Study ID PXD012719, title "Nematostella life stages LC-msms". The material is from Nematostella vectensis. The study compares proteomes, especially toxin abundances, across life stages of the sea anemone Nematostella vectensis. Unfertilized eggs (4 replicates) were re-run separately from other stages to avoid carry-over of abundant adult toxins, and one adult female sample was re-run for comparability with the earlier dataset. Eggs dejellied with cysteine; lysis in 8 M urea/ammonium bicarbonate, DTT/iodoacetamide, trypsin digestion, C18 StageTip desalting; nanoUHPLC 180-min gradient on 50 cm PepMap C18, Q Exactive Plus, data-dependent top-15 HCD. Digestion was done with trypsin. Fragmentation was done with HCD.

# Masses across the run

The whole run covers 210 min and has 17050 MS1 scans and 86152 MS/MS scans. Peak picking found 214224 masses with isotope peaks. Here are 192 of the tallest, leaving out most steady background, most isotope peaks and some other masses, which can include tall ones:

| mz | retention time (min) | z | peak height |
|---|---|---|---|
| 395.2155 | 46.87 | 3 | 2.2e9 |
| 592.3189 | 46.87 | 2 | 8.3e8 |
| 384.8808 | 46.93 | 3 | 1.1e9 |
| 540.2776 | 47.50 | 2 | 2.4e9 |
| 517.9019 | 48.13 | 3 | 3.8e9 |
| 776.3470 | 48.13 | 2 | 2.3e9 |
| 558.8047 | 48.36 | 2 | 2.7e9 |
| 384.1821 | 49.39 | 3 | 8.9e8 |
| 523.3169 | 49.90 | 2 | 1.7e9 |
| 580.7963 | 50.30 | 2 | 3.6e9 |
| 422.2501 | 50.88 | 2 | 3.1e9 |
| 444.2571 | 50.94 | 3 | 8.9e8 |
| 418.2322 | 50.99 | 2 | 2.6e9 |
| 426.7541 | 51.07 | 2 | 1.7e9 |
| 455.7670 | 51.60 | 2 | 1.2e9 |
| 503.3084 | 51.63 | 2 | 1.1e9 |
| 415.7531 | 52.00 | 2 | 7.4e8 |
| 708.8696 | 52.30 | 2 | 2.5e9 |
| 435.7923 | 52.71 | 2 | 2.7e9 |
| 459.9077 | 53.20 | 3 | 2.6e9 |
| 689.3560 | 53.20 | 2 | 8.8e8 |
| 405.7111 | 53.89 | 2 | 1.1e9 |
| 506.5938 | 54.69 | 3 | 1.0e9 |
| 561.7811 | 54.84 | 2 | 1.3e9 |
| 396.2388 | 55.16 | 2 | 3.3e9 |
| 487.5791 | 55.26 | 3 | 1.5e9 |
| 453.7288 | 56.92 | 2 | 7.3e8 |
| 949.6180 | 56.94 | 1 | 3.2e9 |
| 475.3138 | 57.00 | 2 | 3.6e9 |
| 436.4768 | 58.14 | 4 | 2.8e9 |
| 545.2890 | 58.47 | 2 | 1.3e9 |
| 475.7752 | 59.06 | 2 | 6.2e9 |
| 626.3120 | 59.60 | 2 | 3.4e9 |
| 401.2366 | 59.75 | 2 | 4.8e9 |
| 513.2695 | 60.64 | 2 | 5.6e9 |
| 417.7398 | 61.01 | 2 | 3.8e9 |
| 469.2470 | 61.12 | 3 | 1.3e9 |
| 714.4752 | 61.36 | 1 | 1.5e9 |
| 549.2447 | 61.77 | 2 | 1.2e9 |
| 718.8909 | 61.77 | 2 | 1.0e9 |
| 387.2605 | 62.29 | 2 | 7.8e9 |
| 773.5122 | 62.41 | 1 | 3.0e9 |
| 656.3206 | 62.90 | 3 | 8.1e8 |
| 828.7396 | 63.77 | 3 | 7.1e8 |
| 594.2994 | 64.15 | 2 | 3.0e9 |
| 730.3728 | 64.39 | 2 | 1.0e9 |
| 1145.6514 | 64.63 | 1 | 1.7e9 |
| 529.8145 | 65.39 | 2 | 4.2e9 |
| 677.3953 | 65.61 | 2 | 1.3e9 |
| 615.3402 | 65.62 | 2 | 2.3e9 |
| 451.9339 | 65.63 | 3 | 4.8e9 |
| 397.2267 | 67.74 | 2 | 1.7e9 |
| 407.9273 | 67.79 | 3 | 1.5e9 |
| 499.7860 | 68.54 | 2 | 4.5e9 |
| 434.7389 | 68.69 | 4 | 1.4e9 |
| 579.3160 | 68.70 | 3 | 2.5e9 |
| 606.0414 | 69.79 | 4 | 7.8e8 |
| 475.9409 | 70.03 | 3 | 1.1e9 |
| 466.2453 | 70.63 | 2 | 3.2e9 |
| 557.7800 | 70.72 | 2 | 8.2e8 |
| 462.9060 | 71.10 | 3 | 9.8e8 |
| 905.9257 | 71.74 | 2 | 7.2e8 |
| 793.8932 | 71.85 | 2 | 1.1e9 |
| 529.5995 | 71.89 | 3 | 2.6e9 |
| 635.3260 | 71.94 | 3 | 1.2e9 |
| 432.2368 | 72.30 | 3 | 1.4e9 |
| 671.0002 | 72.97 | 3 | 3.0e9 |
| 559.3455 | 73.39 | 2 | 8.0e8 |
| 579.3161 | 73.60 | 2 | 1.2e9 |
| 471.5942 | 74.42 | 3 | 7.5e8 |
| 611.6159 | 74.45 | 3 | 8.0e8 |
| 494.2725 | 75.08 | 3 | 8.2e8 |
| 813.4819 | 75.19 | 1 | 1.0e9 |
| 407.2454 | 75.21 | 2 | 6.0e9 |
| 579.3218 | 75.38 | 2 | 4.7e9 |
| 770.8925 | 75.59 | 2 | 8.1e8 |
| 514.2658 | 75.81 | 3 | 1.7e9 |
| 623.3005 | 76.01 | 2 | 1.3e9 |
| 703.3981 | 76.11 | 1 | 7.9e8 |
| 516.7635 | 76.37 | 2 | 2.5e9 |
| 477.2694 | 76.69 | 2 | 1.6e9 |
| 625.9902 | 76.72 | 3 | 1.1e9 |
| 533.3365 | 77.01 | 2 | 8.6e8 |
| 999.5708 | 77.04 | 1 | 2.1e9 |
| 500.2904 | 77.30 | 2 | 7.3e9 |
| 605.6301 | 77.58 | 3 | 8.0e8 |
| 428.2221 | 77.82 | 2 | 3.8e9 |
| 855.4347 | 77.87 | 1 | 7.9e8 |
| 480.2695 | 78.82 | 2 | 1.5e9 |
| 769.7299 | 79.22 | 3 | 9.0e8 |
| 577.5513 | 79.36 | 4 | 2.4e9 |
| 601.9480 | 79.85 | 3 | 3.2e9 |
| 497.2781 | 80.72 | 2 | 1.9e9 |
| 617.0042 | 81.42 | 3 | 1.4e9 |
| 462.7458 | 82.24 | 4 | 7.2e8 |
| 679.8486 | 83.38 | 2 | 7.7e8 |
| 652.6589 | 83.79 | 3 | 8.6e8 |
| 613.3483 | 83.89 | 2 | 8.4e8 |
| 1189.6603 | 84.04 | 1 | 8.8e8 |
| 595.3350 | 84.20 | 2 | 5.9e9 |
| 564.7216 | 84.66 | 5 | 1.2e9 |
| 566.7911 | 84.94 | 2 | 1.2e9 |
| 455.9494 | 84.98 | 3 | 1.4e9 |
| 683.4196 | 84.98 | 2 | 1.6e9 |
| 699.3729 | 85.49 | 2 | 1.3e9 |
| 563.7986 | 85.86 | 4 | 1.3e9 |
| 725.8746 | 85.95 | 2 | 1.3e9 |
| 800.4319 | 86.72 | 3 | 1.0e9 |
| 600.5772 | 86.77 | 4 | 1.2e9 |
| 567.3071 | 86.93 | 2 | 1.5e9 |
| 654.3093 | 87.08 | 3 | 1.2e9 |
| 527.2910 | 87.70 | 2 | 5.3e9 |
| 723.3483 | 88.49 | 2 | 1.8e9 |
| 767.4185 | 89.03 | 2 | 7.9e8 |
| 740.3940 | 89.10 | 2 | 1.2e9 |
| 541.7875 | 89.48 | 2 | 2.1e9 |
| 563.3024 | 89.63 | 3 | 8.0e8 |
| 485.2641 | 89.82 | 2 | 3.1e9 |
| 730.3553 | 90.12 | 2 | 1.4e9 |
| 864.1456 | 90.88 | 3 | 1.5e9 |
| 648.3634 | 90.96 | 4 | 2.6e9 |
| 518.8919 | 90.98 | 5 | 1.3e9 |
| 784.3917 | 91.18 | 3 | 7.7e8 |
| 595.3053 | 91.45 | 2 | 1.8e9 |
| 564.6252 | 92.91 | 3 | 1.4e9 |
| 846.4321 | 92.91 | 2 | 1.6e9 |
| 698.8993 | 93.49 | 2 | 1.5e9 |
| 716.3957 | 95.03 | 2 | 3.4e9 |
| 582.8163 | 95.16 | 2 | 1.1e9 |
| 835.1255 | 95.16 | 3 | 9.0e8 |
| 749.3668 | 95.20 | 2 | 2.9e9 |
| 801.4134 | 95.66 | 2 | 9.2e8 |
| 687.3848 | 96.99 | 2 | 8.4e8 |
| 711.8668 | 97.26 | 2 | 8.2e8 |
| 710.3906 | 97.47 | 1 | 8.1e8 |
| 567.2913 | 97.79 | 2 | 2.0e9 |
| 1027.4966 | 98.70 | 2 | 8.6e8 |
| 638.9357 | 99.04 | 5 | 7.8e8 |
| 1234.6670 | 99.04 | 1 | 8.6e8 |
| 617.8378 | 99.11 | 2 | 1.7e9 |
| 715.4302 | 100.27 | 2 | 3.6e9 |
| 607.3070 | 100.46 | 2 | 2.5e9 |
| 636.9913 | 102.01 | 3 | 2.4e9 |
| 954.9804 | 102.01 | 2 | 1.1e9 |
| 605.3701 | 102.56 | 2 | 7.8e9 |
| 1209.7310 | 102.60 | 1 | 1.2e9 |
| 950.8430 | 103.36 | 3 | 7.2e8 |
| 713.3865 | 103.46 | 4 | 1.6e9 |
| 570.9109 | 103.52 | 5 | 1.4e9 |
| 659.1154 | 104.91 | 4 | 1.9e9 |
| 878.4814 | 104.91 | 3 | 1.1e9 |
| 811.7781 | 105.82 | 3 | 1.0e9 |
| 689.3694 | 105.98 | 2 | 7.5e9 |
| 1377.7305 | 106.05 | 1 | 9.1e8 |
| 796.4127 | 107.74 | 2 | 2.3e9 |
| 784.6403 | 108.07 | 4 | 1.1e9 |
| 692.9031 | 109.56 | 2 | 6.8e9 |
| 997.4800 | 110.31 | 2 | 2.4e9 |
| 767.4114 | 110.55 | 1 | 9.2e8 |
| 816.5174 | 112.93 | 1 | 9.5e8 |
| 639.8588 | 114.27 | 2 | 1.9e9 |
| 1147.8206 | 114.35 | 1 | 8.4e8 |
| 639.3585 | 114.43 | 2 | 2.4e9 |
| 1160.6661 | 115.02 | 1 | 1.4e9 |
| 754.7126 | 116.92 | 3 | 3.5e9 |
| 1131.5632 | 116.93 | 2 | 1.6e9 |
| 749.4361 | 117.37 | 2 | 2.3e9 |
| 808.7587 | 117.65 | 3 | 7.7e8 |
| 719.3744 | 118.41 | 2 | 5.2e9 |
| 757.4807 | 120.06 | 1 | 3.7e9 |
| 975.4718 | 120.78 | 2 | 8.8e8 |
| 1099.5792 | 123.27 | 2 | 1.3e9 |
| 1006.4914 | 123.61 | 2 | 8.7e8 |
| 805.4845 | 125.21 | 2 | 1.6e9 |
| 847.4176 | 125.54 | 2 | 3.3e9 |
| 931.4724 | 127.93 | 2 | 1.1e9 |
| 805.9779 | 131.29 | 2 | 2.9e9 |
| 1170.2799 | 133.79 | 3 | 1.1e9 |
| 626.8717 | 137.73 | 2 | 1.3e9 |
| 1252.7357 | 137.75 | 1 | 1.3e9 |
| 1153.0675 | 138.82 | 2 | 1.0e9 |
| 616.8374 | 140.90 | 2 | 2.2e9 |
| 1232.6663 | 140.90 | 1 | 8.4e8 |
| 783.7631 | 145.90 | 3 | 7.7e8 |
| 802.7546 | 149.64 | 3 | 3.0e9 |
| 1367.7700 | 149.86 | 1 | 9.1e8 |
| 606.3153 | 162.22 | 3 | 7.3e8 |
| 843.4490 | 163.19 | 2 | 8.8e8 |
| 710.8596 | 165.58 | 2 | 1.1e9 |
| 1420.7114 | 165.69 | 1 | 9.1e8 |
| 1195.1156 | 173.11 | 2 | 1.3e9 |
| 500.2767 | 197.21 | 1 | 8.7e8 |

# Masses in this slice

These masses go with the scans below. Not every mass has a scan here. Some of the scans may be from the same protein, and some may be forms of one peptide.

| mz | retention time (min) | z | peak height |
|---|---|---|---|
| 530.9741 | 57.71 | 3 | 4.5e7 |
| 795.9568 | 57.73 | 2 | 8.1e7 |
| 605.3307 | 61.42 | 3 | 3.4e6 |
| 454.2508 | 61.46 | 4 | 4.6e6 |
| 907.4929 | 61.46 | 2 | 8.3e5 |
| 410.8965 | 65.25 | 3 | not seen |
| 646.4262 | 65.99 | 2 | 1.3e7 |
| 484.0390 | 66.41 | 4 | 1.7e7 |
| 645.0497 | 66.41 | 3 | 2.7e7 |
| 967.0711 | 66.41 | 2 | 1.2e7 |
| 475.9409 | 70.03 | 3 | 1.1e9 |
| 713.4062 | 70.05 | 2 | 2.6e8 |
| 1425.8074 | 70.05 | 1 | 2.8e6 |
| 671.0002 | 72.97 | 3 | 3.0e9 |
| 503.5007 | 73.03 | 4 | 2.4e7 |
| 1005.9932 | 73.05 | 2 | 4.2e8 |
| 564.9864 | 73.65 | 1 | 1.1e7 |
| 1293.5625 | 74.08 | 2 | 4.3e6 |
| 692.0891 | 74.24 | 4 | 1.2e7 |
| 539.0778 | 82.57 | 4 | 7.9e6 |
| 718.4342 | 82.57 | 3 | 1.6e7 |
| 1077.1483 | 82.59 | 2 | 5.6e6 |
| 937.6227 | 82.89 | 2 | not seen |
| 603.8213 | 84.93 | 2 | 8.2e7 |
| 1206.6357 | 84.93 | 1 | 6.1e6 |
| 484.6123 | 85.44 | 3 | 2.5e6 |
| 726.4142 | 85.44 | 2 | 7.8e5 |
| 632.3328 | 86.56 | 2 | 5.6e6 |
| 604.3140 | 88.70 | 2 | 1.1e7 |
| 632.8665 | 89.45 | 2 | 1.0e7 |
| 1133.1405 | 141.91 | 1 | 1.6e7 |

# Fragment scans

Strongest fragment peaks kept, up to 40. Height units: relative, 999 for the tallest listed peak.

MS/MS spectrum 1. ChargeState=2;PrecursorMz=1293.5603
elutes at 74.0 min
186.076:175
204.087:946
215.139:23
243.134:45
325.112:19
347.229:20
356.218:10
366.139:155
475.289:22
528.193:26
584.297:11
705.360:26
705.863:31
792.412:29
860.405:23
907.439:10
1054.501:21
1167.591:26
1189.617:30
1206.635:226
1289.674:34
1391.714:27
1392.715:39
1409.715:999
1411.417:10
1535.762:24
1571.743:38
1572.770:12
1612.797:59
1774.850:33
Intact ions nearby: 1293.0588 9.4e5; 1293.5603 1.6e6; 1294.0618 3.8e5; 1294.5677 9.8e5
Likeliest peptide: LELFDN(HexNAc2Hex6)QSIK picked at isotope +1 (90%)
Annotation: HexNAc-H2O (186.08) | HexNAc (204.09) | a2+ (215.14) | b2+ (243.13) | y3+ (347.23) | b3+ (356.22) | HexHexNAc (366.14) | y4+ (475.29) | Hex2HexNAc (528.19) | Y1++ (705.36) | Y1++ isotope (705.86) | Y0+ (1206.64) | Y1+ (1409.72) | Y2+ (1612.80) | Y3+ (1774.85)

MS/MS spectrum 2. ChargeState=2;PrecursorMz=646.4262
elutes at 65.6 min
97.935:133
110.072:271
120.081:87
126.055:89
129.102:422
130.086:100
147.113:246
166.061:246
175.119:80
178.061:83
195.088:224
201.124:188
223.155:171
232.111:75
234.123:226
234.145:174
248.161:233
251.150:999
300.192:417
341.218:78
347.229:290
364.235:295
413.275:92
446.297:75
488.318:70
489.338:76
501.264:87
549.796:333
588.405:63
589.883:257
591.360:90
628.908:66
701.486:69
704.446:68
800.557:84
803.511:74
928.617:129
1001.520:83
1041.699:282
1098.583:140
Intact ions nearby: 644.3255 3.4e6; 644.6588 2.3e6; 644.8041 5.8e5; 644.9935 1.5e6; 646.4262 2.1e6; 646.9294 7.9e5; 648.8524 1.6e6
Likeliest peptide: LHLQVIVKITK (99%)
Annotation: immonium H (110.07) | y1-H2O+ (129.10) | y1-NH3+ (130.09) | y1+ (147.11) | a2+ (223.16) | y2+ (248.16) | b2+ (251.15) | internal-LQV (341.22) | b3+ (364.24) | y4+ (489.34) | y5+ (588.41) | y10++ (589.88) | b5+ (591.36) | y6+ (701.49) | b6+ (704.45) | y7+ (800.56) | b7+ (803.51) | y8+ (928.62) | y9+ (1041.70)

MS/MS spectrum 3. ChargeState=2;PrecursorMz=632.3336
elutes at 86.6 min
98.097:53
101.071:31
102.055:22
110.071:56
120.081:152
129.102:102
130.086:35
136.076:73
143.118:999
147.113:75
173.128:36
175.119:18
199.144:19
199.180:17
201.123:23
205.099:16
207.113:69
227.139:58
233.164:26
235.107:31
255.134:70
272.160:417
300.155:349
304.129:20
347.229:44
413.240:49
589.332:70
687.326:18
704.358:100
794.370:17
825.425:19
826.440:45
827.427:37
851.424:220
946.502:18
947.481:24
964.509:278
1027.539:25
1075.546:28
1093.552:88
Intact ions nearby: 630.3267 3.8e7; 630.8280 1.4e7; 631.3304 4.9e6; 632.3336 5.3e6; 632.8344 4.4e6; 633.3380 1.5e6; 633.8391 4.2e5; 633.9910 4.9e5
Likeliest peptide: (cam)-LELFDNQSIK (80%)
Annotation: immonium Q (101.07) | immonium E (102.06) | immonium F (120.08) | y1-H2O+ (129.10) | y1-NH3+ (130.09) | a1+ (143.12) | y1+ (147.11) | internal-SI-CO (173.13) | internal-SI (201.12) | a2+ (272.16) | b2+ (300.16) | y3+ (347.23) | b3+ (413.24) | y5+ (589.33) | y6-NH3+ (687.33) | y6+ (704.36) | y7+ (851.42) | y8-H2O+ (946.50) | y8-NH3+ (947.48) | y8+ (964.51) | y9-H2O+ (1075.55) | y9+ (1093.55)

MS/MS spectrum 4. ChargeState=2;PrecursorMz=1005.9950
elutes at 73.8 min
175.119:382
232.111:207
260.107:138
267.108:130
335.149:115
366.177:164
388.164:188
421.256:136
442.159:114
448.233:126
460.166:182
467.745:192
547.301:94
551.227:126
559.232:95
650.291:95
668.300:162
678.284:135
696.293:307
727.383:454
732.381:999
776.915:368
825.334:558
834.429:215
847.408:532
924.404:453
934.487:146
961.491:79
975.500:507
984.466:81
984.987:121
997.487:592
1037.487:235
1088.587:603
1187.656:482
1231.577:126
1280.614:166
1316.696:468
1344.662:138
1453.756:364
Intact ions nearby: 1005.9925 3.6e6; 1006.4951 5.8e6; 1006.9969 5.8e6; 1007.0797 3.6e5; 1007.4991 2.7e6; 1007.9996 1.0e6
Likeliest peptide: C(cam)VQYVLAQDRNNEVFR (99%)
Annotation: y1+ (175.12) | a2+ (232.11) | b2+ (260.11) | b3+ (388.16) | y3+ (421.26) | b4+ (551.23) | b5+ (650.29) | b7+ (834.43) | y7+ (934.49) | p-NH3++ (997.49) | y10-NH3+ (1231.58) | y11-NH3+ (1344.66)

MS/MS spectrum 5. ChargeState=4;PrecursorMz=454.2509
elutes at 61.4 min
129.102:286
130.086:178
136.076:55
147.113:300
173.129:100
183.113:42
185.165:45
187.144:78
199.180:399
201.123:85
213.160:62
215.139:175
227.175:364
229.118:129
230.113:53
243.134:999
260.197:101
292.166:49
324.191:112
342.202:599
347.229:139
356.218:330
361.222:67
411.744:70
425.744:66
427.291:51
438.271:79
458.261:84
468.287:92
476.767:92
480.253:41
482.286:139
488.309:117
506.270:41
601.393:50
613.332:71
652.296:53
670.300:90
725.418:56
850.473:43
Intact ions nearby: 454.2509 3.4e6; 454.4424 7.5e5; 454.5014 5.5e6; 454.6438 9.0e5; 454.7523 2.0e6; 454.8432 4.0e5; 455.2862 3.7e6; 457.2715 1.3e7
Likeliest peptide: LTHQKLELFDNQSIK (99%)
Annotation: y1-H2O+ (129.10) | y1-NH3+ (130.09) | y1+ (147.11) | a2+ (187.14) | b2+ (215.14) | y2+ (260.20) | y3+ (347.23) | internal-LEL (356.22) | b6++ (361.22) | b7++ (425.74) | y4-NH3+ (458.26) | b4+ (480.25) | b8++ (482.29) | b10++ (613.33) | b7+ (850.47)

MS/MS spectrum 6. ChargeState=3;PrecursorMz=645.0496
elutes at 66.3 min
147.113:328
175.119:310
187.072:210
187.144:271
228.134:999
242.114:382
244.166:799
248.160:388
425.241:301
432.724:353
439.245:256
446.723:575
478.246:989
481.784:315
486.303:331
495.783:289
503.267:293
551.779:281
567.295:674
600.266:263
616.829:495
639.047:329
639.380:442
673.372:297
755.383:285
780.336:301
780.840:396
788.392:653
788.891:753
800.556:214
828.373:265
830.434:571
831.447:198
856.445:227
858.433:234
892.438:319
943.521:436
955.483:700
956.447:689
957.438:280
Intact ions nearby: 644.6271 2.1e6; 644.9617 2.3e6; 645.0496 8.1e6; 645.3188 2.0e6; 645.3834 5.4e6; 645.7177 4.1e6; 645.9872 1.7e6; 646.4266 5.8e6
Compared with scan 2, the neutral mass is about 641.29 Da heavier. Shared peaks include scan 2's y1+, y2+ and y7+. Moved by the same mass: that scan's b2+ to 892.44 (b7+ here).
Likeliest peptide: DQQNRLHLQVIVKITK (99%)
Annotation: y1+ (147.11) | y2+ (248.16) | b7++ (446.72) | b8++ (503.27) | b9++ (567.30) | b10++ (616.83) | p-H2O+++ (639.05) | p-NH3+++ (639.38) | b11++ (673.37) | b6+ (755.38) | y7+ (800.56) | b7+ (892.44)

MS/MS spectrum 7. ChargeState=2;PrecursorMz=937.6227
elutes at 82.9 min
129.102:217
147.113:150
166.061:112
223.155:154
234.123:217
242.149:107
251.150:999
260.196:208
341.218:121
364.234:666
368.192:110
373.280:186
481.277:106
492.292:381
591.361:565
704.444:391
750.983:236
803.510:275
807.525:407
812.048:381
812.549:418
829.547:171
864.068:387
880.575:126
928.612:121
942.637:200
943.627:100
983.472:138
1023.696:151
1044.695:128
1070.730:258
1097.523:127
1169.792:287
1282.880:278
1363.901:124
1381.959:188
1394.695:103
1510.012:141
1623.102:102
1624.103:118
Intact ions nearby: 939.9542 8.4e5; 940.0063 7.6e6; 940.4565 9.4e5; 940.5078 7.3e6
Likeliest peptide: LHLQVIVKITKQVIIK picked at isotope +1 (99%)
Annotation: y1-H2O+ (129.10) | y1+ (147.11) | a2+ (223.16) | internal-LQ (242.15) | b2+ (251.15) | y2+ (260.20) | internal-LQV (341.22) | b3+ (364.23) | y3+ (373.28) | b4+ (492.29) | b5+ (591.36) | b6+ (704.44) | b13++ (750.98) | b7+ (803.51) | b14++ (807.53) | y14++ (812.05) | y14++ isotope (812.55) | y7+ (829.55) | b15++ (864.07) | y15++ (880.58) | p-NH3++ (928.61) | y8+ (942.64) | b9+ (1044.70) | y9+ (1070.73) | y10+ (1169.79) | y11+ (1282.88) | y12+ (1381.96) | y13+ (1510.01) | y14+ (1623.10) | y14+ isotope (1624.10)

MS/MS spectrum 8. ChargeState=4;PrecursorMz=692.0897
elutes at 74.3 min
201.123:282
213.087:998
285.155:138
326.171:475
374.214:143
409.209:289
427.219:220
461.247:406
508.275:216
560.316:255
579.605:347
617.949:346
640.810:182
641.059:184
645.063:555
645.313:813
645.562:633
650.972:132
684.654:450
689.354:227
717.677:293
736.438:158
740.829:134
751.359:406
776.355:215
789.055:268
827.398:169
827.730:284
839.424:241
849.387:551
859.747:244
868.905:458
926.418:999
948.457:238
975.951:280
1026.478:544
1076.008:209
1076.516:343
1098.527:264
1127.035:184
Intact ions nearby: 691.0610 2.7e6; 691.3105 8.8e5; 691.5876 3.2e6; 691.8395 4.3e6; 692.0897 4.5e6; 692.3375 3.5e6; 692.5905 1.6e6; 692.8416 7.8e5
Likeliest peptide: VSPDLTVTVN(deam)GKAC(cam)EDKVC(cam)EVSGAAR picked at isotope +2 (90%)
Annotation: internal-TV (201.12) | internal-PD (213.09) | internal-PDL (326.17) | y4+ (374.21) | internal-PDLT (427.22) | y5+ (461.25) | y6+ (560.32) | y16+++ (579.61) | y17+++ (617.95) | y24++++ (645.06) | y24++++ isotope (645.31) | y24++++ 2nd isotope (645.56) | y18+++ (650.97) | y19+++ (684.65) | y7+ (689.35) | y20+++ (717.68) | y13++ (740.83) | y21+++ (751.36) | y14++ (776.36) | y22+++ (789.06) | y23+++ (827.40) | y23+++ isotope (827.73) | y8+ (849.39) | y24+++ (859.75) | y16++ (868.91) | y17++ (926.42) | y9+ (948.46) | y18++ (975.95) | y19++ (1026.48) | y20++ (1076.01) | y20++ isotope (1076.52)

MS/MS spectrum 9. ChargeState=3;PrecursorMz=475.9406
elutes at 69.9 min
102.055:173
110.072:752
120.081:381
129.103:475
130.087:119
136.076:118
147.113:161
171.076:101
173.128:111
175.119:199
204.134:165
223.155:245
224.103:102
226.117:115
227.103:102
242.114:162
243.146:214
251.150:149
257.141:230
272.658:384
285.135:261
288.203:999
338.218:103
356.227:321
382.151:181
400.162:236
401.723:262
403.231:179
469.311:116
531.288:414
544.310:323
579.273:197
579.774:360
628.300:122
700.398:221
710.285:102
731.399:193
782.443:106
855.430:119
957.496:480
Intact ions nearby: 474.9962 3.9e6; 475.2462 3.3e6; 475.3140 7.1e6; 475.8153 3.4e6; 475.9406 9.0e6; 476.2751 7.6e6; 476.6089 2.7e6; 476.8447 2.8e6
Likeliest peptide: INKLPESLQDIR (99%)
Annotation: immonium E (102.06) | y1+ (175.12) | y4-H2O++ (257.14) | y2+ (288.20) | b3-H2O+ (338.22) | b3+ (356.23) | y3+ (403.23) | b4+ (469.31) | y4+ (531.29) | y6+ (731.40) | b7+ (782.44) | y8+ (957.50)

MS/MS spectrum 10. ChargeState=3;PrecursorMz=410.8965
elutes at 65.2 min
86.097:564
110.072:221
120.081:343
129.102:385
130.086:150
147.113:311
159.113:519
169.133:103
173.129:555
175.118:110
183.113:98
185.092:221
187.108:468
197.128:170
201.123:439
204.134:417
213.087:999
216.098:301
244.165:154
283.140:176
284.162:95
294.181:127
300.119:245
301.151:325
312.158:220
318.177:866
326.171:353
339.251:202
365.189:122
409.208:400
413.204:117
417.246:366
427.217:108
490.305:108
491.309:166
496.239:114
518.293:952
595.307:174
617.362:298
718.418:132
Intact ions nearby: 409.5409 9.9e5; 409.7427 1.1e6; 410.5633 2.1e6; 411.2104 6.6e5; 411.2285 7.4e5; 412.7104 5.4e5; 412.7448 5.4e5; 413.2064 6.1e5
Likeliest peptide: VSPDLTVTVNGK picked at isotope +1 (99%)
Annotation: immonium L/I (86.10) | y1-H2O+ (129.10) | y1-NH3+ (130.09) | y1+ (147.11) | a2+ (159.11) | internal-TV-CO (173.13) | internal-TV-H2O (183.11) | internal-SP (185.09) | b2+ (187.11) | internal-TV (201.12) | y2+ (204.13) | internal-PD (213.09) | b3+ (284.16) | internal-SPD (300.12) | y3-NH3+ (301.15) | y3+ (318.18) | internal-PDL (326.17) | internal-SPDL (413.20) | y4+ (417.25) | internal-PDLT (427.22) | y5+ (518.29) | b6-H2O+ (595.31) | y6+ (617.36)

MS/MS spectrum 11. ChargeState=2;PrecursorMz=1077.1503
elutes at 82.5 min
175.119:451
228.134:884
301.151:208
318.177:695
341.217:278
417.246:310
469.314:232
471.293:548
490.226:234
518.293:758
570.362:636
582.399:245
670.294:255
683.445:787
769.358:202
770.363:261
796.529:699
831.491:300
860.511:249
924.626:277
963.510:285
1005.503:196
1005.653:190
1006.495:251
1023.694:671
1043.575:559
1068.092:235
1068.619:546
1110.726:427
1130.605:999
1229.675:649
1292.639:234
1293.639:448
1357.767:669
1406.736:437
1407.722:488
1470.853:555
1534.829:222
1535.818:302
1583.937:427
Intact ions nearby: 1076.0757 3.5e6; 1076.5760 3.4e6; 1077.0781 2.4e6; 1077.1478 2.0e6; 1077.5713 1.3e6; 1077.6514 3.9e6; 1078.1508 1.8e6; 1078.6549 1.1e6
Likeliest peptide: ITKQVIIKVSPDLTVTVNGK (99%)
Annotation: internal-QV (228.13) | y3-NH3+ (301.15) | y3+ (318.18) | internal-QVI (341.22) | y4+ (417.25) | internal-KQVI (469.31) | b4+ (471.29) | y5+ (518.29) | b5+ (570.36) | b6+ (683.45) | b7+ (796.53) | y8+ (831.49) | b16-NH3++ (860.51) | b8+ (924.63) | b9+ (1023.69) | y10+ (1043.58) | b10+ (1110.73) | y11+ (1130.61) | y12+ (1229.68) | y13+ (1357.77) | y14+ (1470.85) | y15+ (1583.94)

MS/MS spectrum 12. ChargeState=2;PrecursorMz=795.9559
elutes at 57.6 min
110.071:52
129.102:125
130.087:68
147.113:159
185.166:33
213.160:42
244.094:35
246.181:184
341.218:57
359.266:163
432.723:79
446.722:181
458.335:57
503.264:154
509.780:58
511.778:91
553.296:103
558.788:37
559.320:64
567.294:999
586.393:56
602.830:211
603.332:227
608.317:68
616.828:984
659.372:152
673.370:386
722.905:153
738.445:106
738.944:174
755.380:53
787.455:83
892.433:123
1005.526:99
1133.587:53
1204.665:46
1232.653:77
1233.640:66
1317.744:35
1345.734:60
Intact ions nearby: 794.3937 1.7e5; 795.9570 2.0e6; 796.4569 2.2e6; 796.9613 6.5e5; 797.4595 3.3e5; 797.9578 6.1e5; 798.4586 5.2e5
Against scan 6, the neutral mass is about 342.23 Da lighter. The peaks in common include that scan's b6+, b7+, b7++, b8++, b9++, b10++, b11++ and y1+. Shifted by that mass: scan 6's y7+ to 458.34 (y4+ here).
Likeliest peptide: DQQNRLHLQVIVK (99%)
Annotation: immonium H (110.07) | y1-H2O+ (129.10) | y1-NH3+ (130.09) | y1+ (147.11) | internal-VI-CO (185.17) | internal-VI (213.16) | b2+ (244.09) | y2+ (246.18) | internal-LQV (341.22) | y3+ (359.27) | b7++ (446.72) | y4+ (458.34) | b8++ (503.26) | b9-NH3++ (558.79) | b9++ (567.29) | y5+ (586.39) | b10-NH3++ (608.32) | b10++ (616.83) | b11++ (673.37) | b12++ (722.91) | y12++ (738.45) | y12++ isotope (738.94) | b6+ (755.38) | b7+ (892.43) | b8+ (1005.53) | b9+ (1133.59) | b10+ (1232.65) | a11+ (1317.74) | b11+ (1345.73)

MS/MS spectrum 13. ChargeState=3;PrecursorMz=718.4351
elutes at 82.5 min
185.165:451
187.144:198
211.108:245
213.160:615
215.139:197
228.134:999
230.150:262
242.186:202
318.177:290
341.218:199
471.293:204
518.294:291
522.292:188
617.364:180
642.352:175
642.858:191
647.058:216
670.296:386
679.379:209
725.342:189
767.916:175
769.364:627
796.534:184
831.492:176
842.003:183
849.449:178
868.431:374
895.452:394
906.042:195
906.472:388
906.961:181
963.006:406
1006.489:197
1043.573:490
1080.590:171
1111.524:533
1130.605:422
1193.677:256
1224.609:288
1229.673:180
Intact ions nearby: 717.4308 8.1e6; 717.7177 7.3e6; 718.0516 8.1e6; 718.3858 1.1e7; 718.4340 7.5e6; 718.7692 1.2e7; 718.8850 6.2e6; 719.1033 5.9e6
The same neutral mass as scan 11, in a different charge state and at about the same time. The peaks in common include scan 11's b4+, b7+, y3+, y5+, y8+, y10+, y11+ and y12+.
Likeliest peptide: ITKQVIIKVSPDLTVTVNGK (99%)
Annotation: a2+ (187.14) | b2+ (215.14) | y3+ (318.18) | internal-QVI (341.22) | b4+ (471.29) | y5+ (518.29) | y10++ (522.29) | y6+ (617.36) | y18+++ (647.06) | b7+ (796.53) | y8+ (831.49) | y16++ (842.00) | y17++ (906.04) | y10+ (1043.57) | y11+ (1130.61) | y12+ (1229.67)

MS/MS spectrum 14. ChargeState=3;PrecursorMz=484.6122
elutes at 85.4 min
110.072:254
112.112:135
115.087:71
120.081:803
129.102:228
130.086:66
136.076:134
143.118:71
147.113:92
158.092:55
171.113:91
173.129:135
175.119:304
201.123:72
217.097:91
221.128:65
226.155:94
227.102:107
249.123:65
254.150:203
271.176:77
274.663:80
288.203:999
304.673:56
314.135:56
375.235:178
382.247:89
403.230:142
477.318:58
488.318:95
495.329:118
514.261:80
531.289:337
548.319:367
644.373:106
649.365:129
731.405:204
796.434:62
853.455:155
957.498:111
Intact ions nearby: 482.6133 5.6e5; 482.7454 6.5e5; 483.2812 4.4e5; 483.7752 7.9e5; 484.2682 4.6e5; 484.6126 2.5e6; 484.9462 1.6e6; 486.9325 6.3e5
Relative to scan 9, this peptide measures about 26.01 Da heavier. The peaks in common include that scan's y1+, y2+, y3+, y4+, y6+ and y8+. Shifted by that mass: that scan's b3+ to 382.25, b4+ to 495.33.
Likeliest peptide: (+26)-INKLPESLQDIR (85%)
Annotation: a1+ (112.11) | y1-NH3+ (158.09) | internal-SL-CO (173.13) | y1+ (175.12) | internal-SL (201.12) | a2+ (226.16) | internal-PE (227.10) | b2+ (254.15) | y2-NH3+ (271.18) | y2+ (288.20) | internal-PES (314.14) | b3+ (382.25) | y3+ (403.23) | b4-H2O+ (477.32) | b4+ (495.33) | y4-NH3+ (514.26) | y4+ (531.29) | y5+ (644.37) | y6+ (731.41) | y8+ (957.50)

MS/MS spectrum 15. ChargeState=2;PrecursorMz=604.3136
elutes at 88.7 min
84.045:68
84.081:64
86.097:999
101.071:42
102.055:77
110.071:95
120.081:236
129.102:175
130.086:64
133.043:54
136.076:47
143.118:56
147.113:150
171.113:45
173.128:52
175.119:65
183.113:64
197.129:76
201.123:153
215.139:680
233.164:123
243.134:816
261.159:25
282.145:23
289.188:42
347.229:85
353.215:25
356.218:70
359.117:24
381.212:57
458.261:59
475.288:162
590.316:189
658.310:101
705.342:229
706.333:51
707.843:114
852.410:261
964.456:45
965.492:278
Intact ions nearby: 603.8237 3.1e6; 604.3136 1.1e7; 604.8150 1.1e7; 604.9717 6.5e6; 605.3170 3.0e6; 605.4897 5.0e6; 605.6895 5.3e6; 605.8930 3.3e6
Likeliest peptide: LELFDN(deam)QSIK (98%)
Annotation: immonium E-H2O (84.05) | immonium K-NH3 (84.08) | immonium L/I (86.10) | immonium Q (101.07) | immonium E (102.06) | immonium F (120.08) | y1-H2O+ (129.10) | y1-NH3+ (130.09) | y1+ (147.11) | internal-SI-CO (173.13) | internal-SI-H2O (183.11) | internal-SI (201.12) | a2+ (215.14) | internal-LF-CO (233.16) | b2+ (243.13) | internal-LF (261.16) | y3+ (347.23) | b3+ (356.22) | internal-DN(deam)Q (359.12) | y4-NH3+ (458.26) | y4+ (475.29) | y5+ (590.32) | y6+ (705.34) | y7+ (852.41) | y8+ (965.49)

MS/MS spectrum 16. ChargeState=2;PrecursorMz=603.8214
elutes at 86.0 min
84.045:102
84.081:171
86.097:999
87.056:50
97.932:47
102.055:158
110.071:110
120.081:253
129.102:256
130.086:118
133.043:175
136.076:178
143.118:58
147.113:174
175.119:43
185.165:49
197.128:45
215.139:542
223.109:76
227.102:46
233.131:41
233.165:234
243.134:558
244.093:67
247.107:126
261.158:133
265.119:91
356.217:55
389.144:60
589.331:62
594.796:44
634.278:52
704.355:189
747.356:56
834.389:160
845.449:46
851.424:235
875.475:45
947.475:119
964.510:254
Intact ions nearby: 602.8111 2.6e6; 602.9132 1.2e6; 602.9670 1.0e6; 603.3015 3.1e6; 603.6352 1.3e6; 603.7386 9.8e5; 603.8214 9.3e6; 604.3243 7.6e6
Compared with scan 15, this peptide measures about 0.98 Da lighter. Shared peaks include that scan's b2+, b3+ and y1+. Shifted by that mass: that scan's y5+ to 589.33, y6+ to 704.36, y7+ to 851.42, y8+ to 964.51.
Likeliest peptide: LELFDNQSIK (99%)
Annotation: immonium E-H2O (84.05) | immonium K-NH3 (84.08) | immonium L/I (86.10) | immonium N (87.06) | immonium E (102.06) | immonium F (120.08) | y1-H2O+ (129.10) | y1-NH3+ (130.09) | y1+ (147.11) | a2+ (215.14) | internal-LF-CO (233.17) | b2+ (243.13) | internal-LF (261.16) | b3+ (356.22) | y5+ (589.33) | y6+ (704.36) | y7+ (851.42) | y8-NH3+ (947.48) | y8+ (964.51)

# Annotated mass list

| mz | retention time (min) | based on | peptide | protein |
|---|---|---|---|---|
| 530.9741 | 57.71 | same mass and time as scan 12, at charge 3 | DQQNRLHLQVIVK | Vitellogenin (A7S177) |
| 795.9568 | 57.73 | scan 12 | DQQNRLHLQVIVK | Vitellogenin (A7S177) |
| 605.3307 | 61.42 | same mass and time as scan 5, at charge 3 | LTHQKLELFDNQSIK | Vitellogenin (A7S177) |
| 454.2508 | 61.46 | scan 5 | LTHQKLELFDNQSIK | Vitellogenin (A7S177) |
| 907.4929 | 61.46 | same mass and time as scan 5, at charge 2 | LTHQKLELFDNQSIK | Vitellogenin (A7S177) |
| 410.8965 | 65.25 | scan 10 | VSPDLTVTVNGK picked at isotope +1 | Vitellogenin (A7S177) |
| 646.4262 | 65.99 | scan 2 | LHLQVIVKITK | Vitellogenin (A7S177) |
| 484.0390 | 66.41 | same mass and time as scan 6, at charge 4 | DQQNRLHLQVIVKITK | Vitellogenin (A7S177) |
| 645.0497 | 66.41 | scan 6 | DQQNRLHLQVIVKITK | Vitellogenin (A7S177) |
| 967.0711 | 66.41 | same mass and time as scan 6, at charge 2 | DQQNRLHLQVIVKITK | Vitellogenin (A7S177) |
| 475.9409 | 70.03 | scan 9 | INKLPESLQDIR | Vitellogenin (A7S177) |
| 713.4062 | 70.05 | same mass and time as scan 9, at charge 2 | INKLPESLQDIR | Vitellogenin (A7S177) |
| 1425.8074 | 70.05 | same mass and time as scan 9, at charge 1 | INKLPESLQDIR | Vitellogenin (A7S177) |
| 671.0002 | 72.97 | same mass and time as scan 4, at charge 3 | C(cam)VQYVLAQDRNNEVFR | Vitellogenin (A7S177) |
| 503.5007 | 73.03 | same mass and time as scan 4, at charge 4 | C(cam)VQYVLAQDRNNEVFR | Vitellogenin (A7S177) |
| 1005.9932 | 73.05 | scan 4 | C(cam)VQYVLAQDRNNEVFR | Vitellogenin (A7S177) |
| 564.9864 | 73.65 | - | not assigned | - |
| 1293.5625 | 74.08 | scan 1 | LELFDN(HexNAc2Hex6)QSIK picked at isotope +1 | Vitellogenin (A7S177) |
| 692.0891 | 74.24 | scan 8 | VSPDLTVTVN(deam)GKAC(cam)EDKVC(cam)EVSGAAR picked at isotope +2 | Vitellogenin (A7S177) |
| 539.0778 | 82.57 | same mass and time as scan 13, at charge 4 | ITKQVIIKVSPDLTVTVNGK | Vitellogenin (A7S177) |
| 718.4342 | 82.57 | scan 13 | ITKQVIIKVSPDLTVTVNGK | Vitellogenin (A7S177) |
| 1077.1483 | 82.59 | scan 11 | ITKQVIIKVSPDLTVTVNGK | Vitellogenin (A7S177) |
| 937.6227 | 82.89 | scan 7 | LHLQVIVKITKQVIIK picked at isotope +1 | Vitellogenin (A7S177) |
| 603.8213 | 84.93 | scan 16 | LELFDNQSIK | Vitellogenin (A7S177) |
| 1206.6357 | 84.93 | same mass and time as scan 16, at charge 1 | LELFDNQSIK | Vitellogenin (A7S177) |
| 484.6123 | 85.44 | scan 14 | (+26)-INKLPESLQDIR | Vitellogenin (A7S177) |
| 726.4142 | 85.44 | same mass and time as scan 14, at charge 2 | (+26)-INKLPESLQDIR | Vitellogenin (A7S177) |
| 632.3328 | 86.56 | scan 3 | (cam)-LELFDNQSIK (uncertain) | Vitellogenin (A7S177), if the peptide is right |
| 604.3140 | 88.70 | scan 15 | LELFDN(deam)QSIK | Vitellogenin (A7S177) |
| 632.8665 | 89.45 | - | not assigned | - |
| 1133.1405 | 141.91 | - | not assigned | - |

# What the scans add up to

- Scans 1, 2, 4, 5, 6, 7, 8, 9, 10, 11, 12, 13, 14, 15 and 16: 11 peptides of Vitellogenin (NEMVEDRAFT_v1g205229, A7S177). These scans cover residues 1302-1313, 1322-1336, 1344-1359 and 1365-1411 of its 1488 residues. Scan 3 may belong here too.